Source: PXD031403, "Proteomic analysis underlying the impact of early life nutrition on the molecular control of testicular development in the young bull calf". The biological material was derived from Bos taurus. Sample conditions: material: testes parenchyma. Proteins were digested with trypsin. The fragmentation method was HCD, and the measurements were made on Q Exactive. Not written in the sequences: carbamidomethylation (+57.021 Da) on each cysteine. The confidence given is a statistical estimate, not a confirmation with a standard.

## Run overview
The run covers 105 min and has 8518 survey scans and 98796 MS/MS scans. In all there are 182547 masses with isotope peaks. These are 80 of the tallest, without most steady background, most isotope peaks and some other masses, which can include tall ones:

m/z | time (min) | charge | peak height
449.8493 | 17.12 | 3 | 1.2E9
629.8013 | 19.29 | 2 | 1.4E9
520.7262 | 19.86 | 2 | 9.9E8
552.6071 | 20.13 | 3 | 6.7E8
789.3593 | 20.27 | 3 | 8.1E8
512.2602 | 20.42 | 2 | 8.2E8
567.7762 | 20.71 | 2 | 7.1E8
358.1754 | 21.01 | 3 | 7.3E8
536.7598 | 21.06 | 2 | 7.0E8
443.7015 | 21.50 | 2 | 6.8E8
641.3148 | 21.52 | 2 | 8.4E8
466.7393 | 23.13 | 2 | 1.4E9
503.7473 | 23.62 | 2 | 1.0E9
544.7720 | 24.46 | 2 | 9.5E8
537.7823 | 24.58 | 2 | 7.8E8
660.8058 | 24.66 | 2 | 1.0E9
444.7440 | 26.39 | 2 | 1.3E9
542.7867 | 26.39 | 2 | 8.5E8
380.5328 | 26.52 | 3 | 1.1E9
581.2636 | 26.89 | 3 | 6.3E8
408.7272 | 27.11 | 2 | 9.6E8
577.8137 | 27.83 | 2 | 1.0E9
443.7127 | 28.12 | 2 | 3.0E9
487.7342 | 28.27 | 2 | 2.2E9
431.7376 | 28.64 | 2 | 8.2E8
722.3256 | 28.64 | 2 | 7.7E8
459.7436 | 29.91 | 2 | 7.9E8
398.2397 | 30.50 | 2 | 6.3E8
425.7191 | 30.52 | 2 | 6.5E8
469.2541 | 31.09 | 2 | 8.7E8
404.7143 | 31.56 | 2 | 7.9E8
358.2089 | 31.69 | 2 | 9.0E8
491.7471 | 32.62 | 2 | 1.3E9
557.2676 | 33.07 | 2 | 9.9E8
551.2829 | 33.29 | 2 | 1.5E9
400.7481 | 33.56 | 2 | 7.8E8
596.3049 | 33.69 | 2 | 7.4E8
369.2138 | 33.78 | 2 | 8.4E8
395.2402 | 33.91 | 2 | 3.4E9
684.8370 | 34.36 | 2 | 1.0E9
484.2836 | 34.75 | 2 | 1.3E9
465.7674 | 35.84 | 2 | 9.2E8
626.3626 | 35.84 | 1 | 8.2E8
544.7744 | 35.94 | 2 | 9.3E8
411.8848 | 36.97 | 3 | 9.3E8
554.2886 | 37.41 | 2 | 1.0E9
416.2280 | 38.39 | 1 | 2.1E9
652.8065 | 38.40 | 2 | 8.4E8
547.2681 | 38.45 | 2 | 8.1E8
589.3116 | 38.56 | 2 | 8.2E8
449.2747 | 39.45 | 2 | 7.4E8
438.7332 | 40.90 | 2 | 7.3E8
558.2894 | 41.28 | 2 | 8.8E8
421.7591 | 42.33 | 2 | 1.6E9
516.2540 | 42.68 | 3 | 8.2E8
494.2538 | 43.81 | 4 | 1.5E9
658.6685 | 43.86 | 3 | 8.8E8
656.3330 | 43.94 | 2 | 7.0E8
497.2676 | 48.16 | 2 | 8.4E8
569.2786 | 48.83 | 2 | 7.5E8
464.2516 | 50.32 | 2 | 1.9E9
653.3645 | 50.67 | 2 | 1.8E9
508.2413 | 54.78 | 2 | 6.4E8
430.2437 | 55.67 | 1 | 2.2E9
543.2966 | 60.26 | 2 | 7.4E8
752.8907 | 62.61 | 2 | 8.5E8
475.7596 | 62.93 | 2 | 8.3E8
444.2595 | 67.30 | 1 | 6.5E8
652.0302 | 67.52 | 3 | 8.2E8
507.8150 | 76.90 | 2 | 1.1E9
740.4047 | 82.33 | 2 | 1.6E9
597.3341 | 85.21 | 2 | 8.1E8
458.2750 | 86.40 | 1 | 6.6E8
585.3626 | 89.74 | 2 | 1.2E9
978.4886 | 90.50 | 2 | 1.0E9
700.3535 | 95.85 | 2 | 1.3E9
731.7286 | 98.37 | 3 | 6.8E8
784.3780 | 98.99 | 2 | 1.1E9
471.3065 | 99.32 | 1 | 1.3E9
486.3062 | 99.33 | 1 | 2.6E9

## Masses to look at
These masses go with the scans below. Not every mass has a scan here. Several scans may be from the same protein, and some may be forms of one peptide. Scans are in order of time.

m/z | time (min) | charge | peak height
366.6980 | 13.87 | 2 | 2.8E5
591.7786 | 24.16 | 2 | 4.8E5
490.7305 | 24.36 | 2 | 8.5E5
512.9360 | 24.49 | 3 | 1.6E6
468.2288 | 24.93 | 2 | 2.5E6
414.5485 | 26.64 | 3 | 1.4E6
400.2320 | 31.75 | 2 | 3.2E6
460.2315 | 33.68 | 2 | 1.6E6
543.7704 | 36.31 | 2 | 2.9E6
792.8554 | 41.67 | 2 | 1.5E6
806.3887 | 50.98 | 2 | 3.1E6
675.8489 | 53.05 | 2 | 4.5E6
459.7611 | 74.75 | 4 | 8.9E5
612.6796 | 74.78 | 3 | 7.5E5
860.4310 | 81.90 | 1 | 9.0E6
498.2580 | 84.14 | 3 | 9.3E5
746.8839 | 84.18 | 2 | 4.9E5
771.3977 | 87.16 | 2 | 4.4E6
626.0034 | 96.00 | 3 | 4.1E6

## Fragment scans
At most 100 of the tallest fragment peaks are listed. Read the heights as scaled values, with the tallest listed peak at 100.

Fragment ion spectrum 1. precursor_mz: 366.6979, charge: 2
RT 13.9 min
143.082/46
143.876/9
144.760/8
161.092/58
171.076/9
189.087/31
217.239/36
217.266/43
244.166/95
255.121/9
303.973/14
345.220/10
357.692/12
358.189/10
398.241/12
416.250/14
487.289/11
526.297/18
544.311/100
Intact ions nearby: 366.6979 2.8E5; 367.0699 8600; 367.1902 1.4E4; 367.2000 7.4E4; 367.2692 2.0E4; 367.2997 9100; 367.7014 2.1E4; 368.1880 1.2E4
Fragment ions: 244.166 = y2; 416.250 = y4; 487.289 = y5; 544.311 = y6; 189.087 = b2; 398.241 = y4-H2O; 526.297 = y6-H2O; 171.076 = b2-H2O; 161.092 = a2; 357.692 = parent-H2O^2; 358.189 = parent-NH3^2; 143.082 = internal AA
Plausible peptides:
- STGAATPK (confidence 99%)

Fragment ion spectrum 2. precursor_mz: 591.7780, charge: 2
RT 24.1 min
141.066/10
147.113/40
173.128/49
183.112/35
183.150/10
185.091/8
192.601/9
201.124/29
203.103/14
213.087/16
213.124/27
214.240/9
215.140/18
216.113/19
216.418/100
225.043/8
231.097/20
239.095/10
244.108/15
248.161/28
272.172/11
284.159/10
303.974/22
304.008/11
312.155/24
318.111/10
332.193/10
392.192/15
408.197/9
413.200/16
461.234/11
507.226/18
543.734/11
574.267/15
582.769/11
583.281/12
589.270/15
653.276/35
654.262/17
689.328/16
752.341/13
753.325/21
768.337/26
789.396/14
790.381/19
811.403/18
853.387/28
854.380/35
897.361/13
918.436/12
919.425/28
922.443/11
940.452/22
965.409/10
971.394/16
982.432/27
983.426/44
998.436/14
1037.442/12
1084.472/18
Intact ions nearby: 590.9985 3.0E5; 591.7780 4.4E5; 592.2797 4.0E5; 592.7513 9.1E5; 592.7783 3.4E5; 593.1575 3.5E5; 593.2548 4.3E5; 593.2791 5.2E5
Fragment ions: 147.113 = y1; 392.192 = y4; 653.276 = y6; 752.341 = y7; 853.387 = y8; 982.432 = y9; 201.124 = b2; 789.396 = y8-CH4SO; 918.436 = y9-CH4SO; 965.409 = y9-NH3; 183.112 = b2-H2O; 312.155 = b3-H2O; 413.200 = b4-H2O; 173.128 = a2; 582.769 = parent-H2O^2
Plausible peptides:
- VTETVM(+15.99)NGGMK (confidence 50%)
- VTETVMNGGM(+15.99)K (confidence 45%)
The doubt is over which residue is modified.

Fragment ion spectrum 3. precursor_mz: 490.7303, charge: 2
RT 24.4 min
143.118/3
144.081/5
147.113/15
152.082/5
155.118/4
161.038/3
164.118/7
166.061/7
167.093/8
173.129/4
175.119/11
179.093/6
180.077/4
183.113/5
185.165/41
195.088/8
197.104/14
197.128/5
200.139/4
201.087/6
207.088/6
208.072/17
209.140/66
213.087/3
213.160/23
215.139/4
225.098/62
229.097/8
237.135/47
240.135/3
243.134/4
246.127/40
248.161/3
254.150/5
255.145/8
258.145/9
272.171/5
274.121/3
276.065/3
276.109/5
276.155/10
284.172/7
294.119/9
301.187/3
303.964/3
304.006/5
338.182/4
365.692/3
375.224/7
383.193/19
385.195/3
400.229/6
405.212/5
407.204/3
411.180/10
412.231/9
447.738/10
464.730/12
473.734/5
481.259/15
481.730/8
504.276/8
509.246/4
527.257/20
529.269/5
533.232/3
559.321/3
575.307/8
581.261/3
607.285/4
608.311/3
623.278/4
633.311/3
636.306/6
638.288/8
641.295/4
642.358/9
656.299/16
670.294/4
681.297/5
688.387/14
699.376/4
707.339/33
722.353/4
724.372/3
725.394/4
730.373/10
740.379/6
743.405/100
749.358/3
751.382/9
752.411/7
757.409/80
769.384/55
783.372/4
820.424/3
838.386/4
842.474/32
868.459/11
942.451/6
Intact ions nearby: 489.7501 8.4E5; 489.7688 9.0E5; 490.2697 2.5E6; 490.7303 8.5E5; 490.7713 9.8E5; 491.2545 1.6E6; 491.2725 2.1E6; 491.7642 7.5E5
Fragment ions: 147.113 = y1; 636.306 = y5; 707.339 = y6; 820.424 = y7; 274.121 = b2; 246.127 = a2; 481.730 = parent-H2O^2
Plausible peptides:
- CIACETVK (confidence 90%)
Probably co-isolated: HVTLEQPR (2+, m/z 490.27): 175.119 = y1; 237.135 = b2; 272.171 = y2; 338.182 = b3; 400.229 = y3; 529.269 = y4; 642.358 = y5; 743.405 = y6; 842.474 = y7

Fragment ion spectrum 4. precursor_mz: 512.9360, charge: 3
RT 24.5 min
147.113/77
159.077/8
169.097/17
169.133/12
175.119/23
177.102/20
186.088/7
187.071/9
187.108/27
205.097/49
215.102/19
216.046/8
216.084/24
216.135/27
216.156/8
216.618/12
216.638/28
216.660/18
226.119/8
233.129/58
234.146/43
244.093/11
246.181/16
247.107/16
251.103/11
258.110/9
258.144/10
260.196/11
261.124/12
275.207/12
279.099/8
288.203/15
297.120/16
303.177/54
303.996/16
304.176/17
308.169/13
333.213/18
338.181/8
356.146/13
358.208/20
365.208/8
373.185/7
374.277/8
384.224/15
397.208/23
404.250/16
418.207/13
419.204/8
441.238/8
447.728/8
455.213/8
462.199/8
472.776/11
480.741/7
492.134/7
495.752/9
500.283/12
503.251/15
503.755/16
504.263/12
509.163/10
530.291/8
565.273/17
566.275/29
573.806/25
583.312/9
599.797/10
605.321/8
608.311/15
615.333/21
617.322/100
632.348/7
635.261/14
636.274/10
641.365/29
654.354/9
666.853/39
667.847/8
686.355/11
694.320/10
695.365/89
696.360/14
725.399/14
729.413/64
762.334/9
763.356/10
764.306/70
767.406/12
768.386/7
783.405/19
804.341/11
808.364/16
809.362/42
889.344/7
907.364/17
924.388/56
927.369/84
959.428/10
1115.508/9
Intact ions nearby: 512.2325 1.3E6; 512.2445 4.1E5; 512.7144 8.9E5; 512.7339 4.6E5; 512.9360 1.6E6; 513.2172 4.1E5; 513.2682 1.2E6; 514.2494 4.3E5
Fragment ions: 147.113 = y1; 275.207 = y2; 374.277 = y3; 729.413 = y6; 365.208 = y6^2; 472.776 = y8^2; 530.291 = y9^2; 573.806 = y10^2; 617.322 = y11^2; 666.853 = y12^2; 695.365 = y13^2; 205.097 = b2; 615.333 = y5-NH3; 308.169 = y5-NH3^2; 608.311 = y11-H2O^2; 686.355 = y13-H2O^2; 373.185 = b4-H2O; 177.102 = a2; 356.146 = internal PEE; 455.213 = internal PEEV; 583.312 = internal PEEVK
Plausible peptides:
- FGVSSDSKPEEVKK (confidence 99%)

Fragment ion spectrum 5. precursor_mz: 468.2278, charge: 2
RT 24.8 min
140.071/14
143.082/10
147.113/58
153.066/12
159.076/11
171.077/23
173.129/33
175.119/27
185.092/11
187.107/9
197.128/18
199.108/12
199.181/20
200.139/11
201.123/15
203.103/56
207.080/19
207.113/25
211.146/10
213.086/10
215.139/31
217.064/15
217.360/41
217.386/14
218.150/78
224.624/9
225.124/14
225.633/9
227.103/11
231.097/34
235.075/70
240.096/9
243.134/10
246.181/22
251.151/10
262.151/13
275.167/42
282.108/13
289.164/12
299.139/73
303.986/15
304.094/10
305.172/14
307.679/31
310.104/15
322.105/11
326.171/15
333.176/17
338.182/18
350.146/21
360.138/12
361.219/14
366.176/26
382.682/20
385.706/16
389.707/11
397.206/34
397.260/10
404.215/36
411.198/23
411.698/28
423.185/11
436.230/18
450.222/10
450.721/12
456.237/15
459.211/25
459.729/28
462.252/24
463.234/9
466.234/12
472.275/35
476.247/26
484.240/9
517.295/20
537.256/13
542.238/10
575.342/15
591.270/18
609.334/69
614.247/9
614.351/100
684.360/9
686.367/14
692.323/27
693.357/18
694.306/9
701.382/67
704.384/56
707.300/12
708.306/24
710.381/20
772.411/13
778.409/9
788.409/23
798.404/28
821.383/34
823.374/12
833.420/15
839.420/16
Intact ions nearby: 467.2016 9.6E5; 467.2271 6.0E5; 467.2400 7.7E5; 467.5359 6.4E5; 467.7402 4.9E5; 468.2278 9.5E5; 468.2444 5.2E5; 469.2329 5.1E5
Fragment ions: 147.113 = y1; 218.150 = y2; 333.176 = y3; 404.215 = y4; 517.295 = y5; 614.351 = y6; 307.679 = y6^2; 701.382 = y7; 788.409 = y8; 235.075 = b2; 322.105 = b3; 200.139 = y2-H2O; 201.123 = y2-NH3; 684.360 = y7-NH3; 385.706 = y8-H2O^2; 171.077 = b2-CH4SO; 217.064 = b2-H2O; 304.094 = b3-H2O; 207.080 = a2; 436.230 = parent-CH4SO^2; 397.206 = internal PLAD
Plausible peptides:
- M(+15.99)SSPLADAK (confidence 99%)

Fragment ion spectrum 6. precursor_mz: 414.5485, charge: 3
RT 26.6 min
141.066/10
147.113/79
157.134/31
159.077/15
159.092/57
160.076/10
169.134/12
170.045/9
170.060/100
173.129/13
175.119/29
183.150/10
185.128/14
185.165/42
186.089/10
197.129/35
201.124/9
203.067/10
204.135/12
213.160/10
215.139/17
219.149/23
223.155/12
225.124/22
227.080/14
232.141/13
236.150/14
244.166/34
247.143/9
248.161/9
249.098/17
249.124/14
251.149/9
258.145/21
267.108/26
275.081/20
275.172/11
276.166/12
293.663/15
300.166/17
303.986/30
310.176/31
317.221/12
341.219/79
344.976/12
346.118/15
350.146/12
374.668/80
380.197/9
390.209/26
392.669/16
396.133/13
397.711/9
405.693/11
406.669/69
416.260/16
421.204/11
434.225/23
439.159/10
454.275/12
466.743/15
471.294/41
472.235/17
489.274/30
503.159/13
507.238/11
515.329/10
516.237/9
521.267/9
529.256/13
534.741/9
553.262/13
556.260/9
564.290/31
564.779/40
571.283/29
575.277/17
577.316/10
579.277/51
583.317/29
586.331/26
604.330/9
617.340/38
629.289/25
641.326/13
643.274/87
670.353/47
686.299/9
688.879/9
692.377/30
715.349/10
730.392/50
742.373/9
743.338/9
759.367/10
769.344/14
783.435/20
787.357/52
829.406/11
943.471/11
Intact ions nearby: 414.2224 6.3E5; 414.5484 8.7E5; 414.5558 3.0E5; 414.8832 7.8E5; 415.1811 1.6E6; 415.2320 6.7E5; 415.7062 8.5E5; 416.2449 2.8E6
Fragment ions: 147.113 = y1; 434.225 = y4; 571.283 = y5; 670.353 = y6; 783.435 = y7; 943.471 = y8; 472.235 = y8^2; 529.256 = y9^2; 564.779 = y10^2; 185.128 = b2; 258.145 = y2-H2O; 556.260 = y10-NH3^2; 157.134 = a2
Plausible peptides:
- IANCIVHSAEK (confidence 99%)

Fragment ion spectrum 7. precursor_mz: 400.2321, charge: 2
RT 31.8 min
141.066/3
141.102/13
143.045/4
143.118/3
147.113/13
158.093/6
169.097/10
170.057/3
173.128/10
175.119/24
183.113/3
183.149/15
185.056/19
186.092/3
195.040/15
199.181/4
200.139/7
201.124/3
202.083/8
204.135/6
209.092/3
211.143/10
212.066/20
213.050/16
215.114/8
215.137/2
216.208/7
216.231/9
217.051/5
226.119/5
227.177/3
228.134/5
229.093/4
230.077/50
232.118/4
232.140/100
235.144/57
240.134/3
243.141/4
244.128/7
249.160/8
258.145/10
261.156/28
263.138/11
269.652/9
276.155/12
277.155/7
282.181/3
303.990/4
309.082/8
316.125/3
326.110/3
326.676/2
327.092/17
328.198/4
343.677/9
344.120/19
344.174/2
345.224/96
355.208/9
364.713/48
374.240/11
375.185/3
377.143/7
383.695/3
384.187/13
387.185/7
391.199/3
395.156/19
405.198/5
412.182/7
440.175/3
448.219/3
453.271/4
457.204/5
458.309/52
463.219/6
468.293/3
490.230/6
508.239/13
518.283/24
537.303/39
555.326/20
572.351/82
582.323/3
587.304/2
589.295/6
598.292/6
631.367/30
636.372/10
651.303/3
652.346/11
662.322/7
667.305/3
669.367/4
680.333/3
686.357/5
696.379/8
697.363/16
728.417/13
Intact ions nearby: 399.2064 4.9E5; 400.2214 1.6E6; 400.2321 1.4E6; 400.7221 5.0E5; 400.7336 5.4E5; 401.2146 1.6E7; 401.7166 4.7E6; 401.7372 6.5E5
Fragment ions: 147.113 = y1; 276.155 = y2; 405.198 = y3; 518.283 = y4; 631.367 = y5; 728.417 = y6; 364.713 = y6^2; 169.097 = b2; 282.181 = b3; 258.145 = y2-H2O; 387.185 = y3-H2O; 141.102 = a2
Plausible peptides:
- APLLEEK (confidence 85%)

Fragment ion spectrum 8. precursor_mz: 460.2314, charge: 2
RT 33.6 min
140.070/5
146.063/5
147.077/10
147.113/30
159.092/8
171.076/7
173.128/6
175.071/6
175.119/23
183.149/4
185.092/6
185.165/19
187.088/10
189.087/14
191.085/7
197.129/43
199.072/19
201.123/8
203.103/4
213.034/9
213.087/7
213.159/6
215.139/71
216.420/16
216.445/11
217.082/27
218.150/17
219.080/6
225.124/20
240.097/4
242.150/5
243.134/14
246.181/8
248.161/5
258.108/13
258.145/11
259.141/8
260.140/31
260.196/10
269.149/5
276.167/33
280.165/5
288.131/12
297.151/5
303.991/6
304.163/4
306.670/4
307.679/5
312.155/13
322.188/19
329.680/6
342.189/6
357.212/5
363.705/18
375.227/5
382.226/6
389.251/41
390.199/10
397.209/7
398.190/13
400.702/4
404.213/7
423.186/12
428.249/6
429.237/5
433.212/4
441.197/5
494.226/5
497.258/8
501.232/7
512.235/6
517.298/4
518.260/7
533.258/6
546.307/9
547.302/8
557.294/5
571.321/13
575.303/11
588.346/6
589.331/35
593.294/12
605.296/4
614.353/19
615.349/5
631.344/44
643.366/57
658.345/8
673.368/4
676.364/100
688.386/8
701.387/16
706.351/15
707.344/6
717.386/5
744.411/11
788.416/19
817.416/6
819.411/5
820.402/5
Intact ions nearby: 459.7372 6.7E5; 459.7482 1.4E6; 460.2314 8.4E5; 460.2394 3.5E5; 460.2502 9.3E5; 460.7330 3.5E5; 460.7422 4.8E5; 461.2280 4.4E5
Relative to scan 5, this peptide measures about 15.99 Da lighter. Shared peaks include scan 5's y1, y2, y4, y5, y6, y6^2, y7 and y8. Shifted by that mass: scan 5's b2 to 219.080.
Fragment ions: 147.113 = y1; 218.150 = y2; 404.213 = y4; 517.298 = y5; 614.353 = y6; 307.679 = y6^2; 701.387 = y7; 788.416 = y8; 219.080 = b2; 201.123 = y2-NH3; 342.189 = y7-H2O^2; 191.085 = a2
Plausible peptides:
- MSSPLADAK (confidence 90%)

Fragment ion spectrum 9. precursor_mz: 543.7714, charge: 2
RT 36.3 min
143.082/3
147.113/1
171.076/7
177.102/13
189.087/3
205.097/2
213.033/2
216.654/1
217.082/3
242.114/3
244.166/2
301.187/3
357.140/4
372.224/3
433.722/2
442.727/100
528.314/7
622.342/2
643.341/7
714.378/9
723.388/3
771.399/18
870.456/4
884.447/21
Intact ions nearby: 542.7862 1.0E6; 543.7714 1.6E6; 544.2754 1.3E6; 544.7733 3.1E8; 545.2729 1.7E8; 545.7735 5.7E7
Fragment ions: 147.113 = y1; 622.342 = y6; 723.388 = y7; 870.456 = y8; 217.082 = b2; 189.087 = a2
Plausible peptides:
- SEFTSSLSTK (confidence 85%)

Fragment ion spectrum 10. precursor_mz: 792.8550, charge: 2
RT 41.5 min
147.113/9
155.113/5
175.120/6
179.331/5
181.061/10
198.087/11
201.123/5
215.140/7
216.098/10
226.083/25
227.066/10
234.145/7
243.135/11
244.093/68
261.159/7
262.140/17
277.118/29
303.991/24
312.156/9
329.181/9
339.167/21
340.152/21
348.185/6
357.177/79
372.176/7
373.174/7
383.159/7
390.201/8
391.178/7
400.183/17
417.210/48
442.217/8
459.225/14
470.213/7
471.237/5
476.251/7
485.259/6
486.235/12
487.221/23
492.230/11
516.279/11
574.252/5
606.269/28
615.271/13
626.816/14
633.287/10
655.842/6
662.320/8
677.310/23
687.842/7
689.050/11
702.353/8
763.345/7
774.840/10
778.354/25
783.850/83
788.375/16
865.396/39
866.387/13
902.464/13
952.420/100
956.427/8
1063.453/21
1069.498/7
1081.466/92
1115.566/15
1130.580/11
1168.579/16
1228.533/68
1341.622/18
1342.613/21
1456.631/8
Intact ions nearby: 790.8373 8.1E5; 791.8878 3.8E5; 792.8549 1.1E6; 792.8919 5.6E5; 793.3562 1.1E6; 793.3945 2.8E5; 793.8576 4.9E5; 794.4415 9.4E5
Fragment ions: 147.113 = y1; 262.140 = y2; 391.178 = y3; 492.230 = y4; 606.269 = y5; 677.310 = y6; 778.354 = y7; 865.396 = y8; 952.420 = y9; 1081.466 = y10; 1228.533 = y11; 1341.622 = y12; 1456.631 = y13; 244.093 = b2; 357.177 = b3; 633.287 = b5; 373.174 = y3-H2O; 1063.453 = y10-H2O; 226.083 = b2-H2O; 227.066 = b2-NH3; 339.167 = b3-H2O; 340.152 = b3-NH3; 486.235 = b4-H2O; 487.221 = b4-NH3; 615.271 = b5-H2O; 216.098 = a2; 329.181 = a3; 783.850 = parent-H2O^2; 261.159 = internal LF; 277.118 = internal FE; 390.201 = internal LFE
Plausible peptides:
- QDLFESSTANTEDK (confidence 99%)

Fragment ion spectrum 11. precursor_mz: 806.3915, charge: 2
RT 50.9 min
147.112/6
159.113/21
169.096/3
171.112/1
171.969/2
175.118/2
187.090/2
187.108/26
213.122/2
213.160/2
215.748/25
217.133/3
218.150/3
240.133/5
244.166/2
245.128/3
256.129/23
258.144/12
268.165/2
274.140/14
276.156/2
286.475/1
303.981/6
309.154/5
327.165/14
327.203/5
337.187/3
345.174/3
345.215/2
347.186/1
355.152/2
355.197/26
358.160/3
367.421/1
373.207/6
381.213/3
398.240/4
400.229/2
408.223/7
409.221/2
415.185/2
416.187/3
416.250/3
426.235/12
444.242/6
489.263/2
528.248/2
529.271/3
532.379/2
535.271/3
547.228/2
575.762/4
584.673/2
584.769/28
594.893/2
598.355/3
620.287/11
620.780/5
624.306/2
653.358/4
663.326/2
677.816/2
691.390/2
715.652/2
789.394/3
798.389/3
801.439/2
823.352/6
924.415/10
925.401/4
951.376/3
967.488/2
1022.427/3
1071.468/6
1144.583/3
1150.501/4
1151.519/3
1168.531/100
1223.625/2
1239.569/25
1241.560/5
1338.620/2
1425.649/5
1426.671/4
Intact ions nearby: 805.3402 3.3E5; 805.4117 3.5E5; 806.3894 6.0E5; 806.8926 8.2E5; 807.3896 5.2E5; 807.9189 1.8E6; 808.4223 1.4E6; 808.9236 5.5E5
Fragment ions: 147.112 = y1; 218.150 = y2; 347.186 = y3; 535.271 = y5; 663.326 = y6; 823.352 = y7; 924.415 = y8; 1071.468 = y9; 1168.531 = y10; 584.769 = y10^2; 1239.569 = y11; 620.287 = y11^2; 1338.620 = y12; 1425.649 = y13; 187.108 = b2; 274.140 = b3; 373.207 = b4; 444.242 = b5; 1150.501 = y10-H2O; 1151.519 = y10-NH3; 575.762 = y10-H2O^2; 169.096 = b2-H2O; 256.129 = b3-H2O; 355.197 = b4-H2O; 426.235 = b5-H2O; 159.113 = a2; 345.215 = a4; 416.250 = a5; 171.112 = internal VA; 217.133 = internal PF-CO; 240.133 = internal SVA-H2O; 245.128 = internal PF; 258.144 = internal SVA; 268.165 = internal VAP
Plausible peptides:
- SVSVAPFTCQTSEAK (confidence 99%)

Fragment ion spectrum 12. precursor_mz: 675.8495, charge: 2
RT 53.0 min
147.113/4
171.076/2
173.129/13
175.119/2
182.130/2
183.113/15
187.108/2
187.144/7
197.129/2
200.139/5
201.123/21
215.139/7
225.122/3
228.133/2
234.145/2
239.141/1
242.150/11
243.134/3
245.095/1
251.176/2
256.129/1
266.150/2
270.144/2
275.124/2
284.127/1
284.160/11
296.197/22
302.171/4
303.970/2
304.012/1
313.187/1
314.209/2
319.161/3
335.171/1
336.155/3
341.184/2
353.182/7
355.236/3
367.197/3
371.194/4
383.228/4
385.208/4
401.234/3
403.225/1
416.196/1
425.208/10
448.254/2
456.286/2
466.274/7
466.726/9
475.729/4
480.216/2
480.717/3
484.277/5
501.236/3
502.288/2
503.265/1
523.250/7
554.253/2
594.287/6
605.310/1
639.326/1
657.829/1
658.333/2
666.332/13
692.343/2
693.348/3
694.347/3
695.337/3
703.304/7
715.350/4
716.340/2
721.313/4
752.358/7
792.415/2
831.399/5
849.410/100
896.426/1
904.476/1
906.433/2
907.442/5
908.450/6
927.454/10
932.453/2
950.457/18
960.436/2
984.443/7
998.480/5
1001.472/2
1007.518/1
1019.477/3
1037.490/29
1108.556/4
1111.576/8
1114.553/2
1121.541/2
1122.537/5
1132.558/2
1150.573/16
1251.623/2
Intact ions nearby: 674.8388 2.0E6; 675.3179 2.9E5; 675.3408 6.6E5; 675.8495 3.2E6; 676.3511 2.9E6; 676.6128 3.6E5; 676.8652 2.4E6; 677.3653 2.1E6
Fragment ions: 147.113 = y1; 319.161 = y3; 523.250 = y5; 594.287 = y6; 695.337 = y7; 752.358 = y8; 849.410 = y9; 425.208 = y9^2; 950.457 = y10; 475.729 = y10^2; 1037.490 = y11; 1150.573 = y12; 1251.623 = y13; 201.123 = b2; 314.209 = b3; 502.288 = b5; 831.399 = y9-H2O; 932.453 = y10-H2O; 466.726 = y10-H2O^2; 1019.477 = y11-H2O; 1132.558 = y12-H2O; 183.113 = b2-H2O; 296.197 = b3-H2O; 383.228 = b4-H2O; 484.277 = b5-H2O; 173.129 = a2; 187.144 = internal TL-CO; 197.129 = internal TL-H2O; 215.139 = internal TL; 256.129 = internal TPG; 284.160 = internal TLS-H2O; 302.171 = internal TLS
Plausible peptides:
- VTLSTPGTAGFGDK (confidence 99%)

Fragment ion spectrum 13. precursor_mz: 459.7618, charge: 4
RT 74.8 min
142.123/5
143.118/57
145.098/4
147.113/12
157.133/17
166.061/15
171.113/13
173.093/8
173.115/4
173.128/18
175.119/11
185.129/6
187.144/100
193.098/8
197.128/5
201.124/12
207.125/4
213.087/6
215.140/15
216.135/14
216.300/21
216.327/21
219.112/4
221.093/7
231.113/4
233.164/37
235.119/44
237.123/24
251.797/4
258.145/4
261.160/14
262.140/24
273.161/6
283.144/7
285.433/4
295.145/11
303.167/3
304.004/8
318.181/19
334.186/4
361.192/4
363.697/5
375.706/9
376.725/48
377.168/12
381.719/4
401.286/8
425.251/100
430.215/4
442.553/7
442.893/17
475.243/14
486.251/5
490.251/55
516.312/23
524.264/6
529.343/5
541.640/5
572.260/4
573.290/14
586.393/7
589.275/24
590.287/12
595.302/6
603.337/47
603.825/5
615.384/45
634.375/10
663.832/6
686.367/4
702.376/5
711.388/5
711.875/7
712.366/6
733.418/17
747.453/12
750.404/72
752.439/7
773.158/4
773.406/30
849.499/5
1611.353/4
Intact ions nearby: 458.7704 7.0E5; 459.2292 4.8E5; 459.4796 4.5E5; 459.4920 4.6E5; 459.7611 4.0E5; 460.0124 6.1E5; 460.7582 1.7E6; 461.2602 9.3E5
Fragment ions: 175.119 = y1; 401.286 = y3; 516.312 = y4; 615.384 = y5; 752.439 = y6; 376.725 = y6^2; 849.499 = y7; 425.251 = y7^2; 603.825 = y10^2; 711.388 = y12^2; 215.140 = b2; 702.376 = y12-H2O^2; 197.128 = b2-H2O; 187.144 = a2; 334.186 = internal PHV
Plausible peptides:
- TLSLSKLEDPHVDIIR (confidence 99%)
Probably co-isolated: GLFIIDDK (2+, m/z 460.76): 147.113 = y1; 171.113 = b2; 262.140 = y2; 318.181 = b3; 377.168 = y3; 490.251 = y4; 603.337 = y5; 750.404 = y6

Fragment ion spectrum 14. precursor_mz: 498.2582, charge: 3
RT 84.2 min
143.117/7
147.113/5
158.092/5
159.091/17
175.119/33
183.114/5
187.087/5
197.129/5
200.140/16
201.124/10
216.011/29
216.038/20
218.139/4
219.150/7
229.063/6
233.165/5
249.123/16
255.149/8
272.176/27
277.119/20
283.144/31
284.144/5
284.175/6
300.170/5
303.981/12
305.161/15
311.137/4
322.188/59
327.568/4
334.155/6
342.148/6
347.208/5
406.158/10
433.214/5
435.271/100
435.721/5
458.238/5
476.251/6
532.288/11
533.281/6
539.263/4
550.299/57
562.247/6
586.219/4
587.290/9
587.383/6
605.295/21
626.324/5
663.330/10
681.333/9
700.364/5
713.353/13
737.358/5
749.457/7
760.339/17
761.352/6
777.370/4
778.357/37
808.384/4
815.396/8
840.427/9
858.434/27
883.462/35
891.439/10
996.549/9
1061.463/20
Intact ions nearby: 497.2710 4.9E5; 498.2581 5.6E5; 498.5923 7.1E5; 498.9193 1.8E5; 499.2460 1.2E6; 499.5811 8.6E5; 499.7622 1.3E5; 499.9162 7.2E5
Fragment ions: 147.113 = y1; 284.175 = y2; 626.324 = y5; 713.353 = y6; 883.462 = y8; 996.549 = y9; 311.137 = b2; 283.144 = a2; 159.091 = W immonium
Plausible peptides:
- YFWIGLSDVQHK (confidence 90%)

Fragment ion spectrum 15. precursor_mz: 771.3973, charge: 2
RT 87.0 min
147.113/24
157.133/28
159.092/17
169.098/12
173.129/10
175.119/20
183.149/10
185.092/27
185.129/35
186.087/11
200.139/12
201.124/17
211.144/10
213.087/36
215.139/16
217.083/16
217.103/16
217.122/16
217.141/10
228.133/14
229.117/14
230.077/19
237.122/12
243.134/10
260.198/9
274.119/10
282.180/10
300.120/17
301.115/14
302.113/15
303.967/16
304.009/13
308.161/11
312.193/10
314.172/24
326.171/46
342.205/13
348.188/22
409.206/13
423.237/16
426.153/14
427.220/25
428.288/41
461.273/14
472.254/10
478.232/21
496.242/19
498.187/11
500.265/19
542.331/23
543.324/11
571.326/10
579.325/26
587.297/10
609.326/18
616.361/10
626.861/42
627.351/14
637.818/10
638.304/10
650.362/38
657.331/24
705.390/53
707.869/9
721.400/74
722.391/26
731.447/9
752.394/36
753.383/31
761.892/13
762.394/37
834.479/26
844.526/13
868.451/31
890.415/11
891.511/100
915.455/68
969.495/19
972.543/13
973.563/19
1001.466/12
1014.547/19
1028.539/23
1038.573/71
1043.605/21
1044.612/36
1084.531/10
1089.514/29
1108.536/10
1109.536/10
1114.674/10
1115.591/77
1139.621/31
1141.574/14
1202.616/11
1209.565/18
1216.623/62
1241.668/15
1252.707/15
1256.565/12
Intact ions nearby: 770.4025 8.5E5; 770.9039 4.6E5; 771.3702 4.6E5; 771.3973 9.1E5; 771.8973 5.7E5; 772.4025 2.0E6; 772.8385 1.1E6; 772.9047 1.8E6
Fragment ions: 147.113 = y1; 348.188 = y3; 461.273 = y4; 752.394 = y6; 915.455 = y7; 1028.539 = y8; 1216.623 = y10; 213.087 = b2; 326.171 = b3; 427.220 = b4; 217.122 = y2-NH3; 571.326 = y5-H2O; 308.161 = b3-H2O; 409.206 = b4-H2O; 496.242 = b5-H2O; 609.326 = b6-H2O; 185.092 = a2; 762.394 = parent-H2O^2; 312.193 = internal PLT
Plausible peptides:
- DPLTSIYYQINSK (confidence 99%)
Probably co-isolated: ALEWVGGIDNDGDTYYNPALK (3+, m/z 771.03): 185.129 = b2; 260.198 = y2; 314.172 = b3; 428.288 = y4; 542.331 = y5; 705.390 = y6; 868.451 = y7; 1084.531 = y9

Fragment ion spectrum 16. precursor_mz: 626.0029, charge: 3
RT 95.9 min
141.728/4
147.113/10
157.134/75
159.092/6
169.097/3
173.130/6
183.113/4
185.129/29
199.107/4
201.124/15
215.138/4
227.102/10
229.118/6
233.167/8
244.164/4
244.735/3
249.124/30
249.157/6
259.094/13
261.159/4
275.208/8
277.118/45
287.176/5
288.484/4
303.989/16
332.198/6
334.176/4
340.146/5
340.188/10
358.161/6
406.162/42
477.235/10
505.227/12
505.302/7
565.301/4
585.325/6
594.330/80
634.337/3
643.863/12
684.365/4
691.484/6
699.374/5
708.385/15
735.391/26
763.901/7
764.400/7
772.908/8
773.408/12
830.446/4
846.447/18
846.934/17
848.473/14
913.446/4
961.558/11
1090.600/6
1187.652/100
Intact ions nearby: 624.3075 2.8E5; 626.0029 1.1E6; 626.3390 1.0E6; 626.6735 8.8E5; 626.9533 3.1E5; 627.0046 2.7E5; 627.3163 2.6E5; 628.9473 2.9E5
Fragment ions: 147.113 = y1; 275.208 = y2; 505.302 = y4; 634.337 = y5; 735.391 = y6; 848.473 = y7; 961.558 = y8; 1090.600 = y9; 1187.652 = y10; 594.330 = y10^2; 643.863 = y11^2; 708.385 = y12^2; 772.908 = y13^2; 846.447 = y14^2; 185.129 = b2; 332.198 = b3; 585.325 = y10-H2O^2; 699.374 = y12-H2O^2; 763.901 = y13-H2O^2; 764.400 = y13-NH3^2; 157.134 = a2; 199.107 = internal PE-CO; 201.124 = internal EV-CO; 215.138 = internal LT; 227.102 = internal PE; 229.118 = internal EV; 233.167 = internal LF-CO; 249.124 = internal FE-CO; 259.094 = internal EE; 261.159 = internal LF; 277.118 = internal FE; 340.188 = internal PEL; 358.161 = internal EEV; 406.162 = internal FEE; 505.227 = internal FEEV; 773.408 = y13^2 iso1
Plausible peptides:
- ALFEEVPELLTETEKK (confidence 99%)

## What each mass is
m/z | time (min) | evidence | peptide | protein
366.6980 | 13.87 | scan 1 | STGAATPK | H1-3
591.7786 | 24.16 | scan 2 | VTETVM(+15.99)NGGMK (site uncertain) | PPP6R3
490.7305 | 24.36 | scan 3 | CIACETVK | NUP153
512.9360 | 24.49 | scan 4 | FGVSSDSKPEEVKK | NUP153
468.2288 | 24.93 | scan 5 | M(+15.99)SSPLADAK | NUP153
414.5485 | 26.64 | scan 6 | IANCIVHSAEK | PPP6R3
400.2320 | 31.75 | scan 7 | APLLEEK | -
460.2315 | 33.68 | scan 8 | MSSPLADAK | NUP153
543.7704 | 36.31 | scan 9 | SEFTSSLSTK | PPP6R3
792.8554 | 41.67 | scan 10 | QDLFESSTANTEDK | PPP6R3
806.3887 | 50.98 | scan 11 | SVSVAPFTCQTSEAK | NUP153
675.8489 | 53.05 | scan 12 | VTLSTPGTAGFGDK | NUP153
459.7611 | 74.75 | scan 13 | TLSLSKLEDPHVDIIR | TMEM43
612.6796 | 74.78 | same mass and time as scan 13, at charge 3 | TLSLSKLEDPHVDIIR | TMEM43
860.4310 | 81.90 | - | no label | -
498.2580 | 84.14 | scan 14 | YFWIGLSDVQHK | MRC1
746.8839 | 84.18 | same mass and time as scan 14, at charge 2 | YFWIGLSDVQHK | MRC1
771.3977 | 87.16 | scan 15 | DPLTSIYYQINSK | MRC1
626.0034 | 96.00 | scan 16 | ALFEEVPELLTETEKK | ATIC

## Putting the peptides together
- Scans 2, 6, 9 and 10: 4 peptides of Protein phosphatase 6 regulatory subunit 3 (PPP6R3, A0A3Q1MMR9). These scans cover residues 464-474, 659-672, 724-733 and 789-799 of its 879 residues.
- Scans 3, 4, 5, 8, 11 and 12: 5 peptides of Nuclear pore complex protein Nup153 (NUP153, A0A3Q1MAS6). These scans cover residues 318-326, 707-720, 874-881, 963-976 and 1061-1075 of its 1480 residues.
- Scans 14 and 15: 2 peptides of Mannose receptor C-type 1 (MRC1, A0ABI0P281). These scans cover residues 223-235 and 562-573 of its 1455 residues.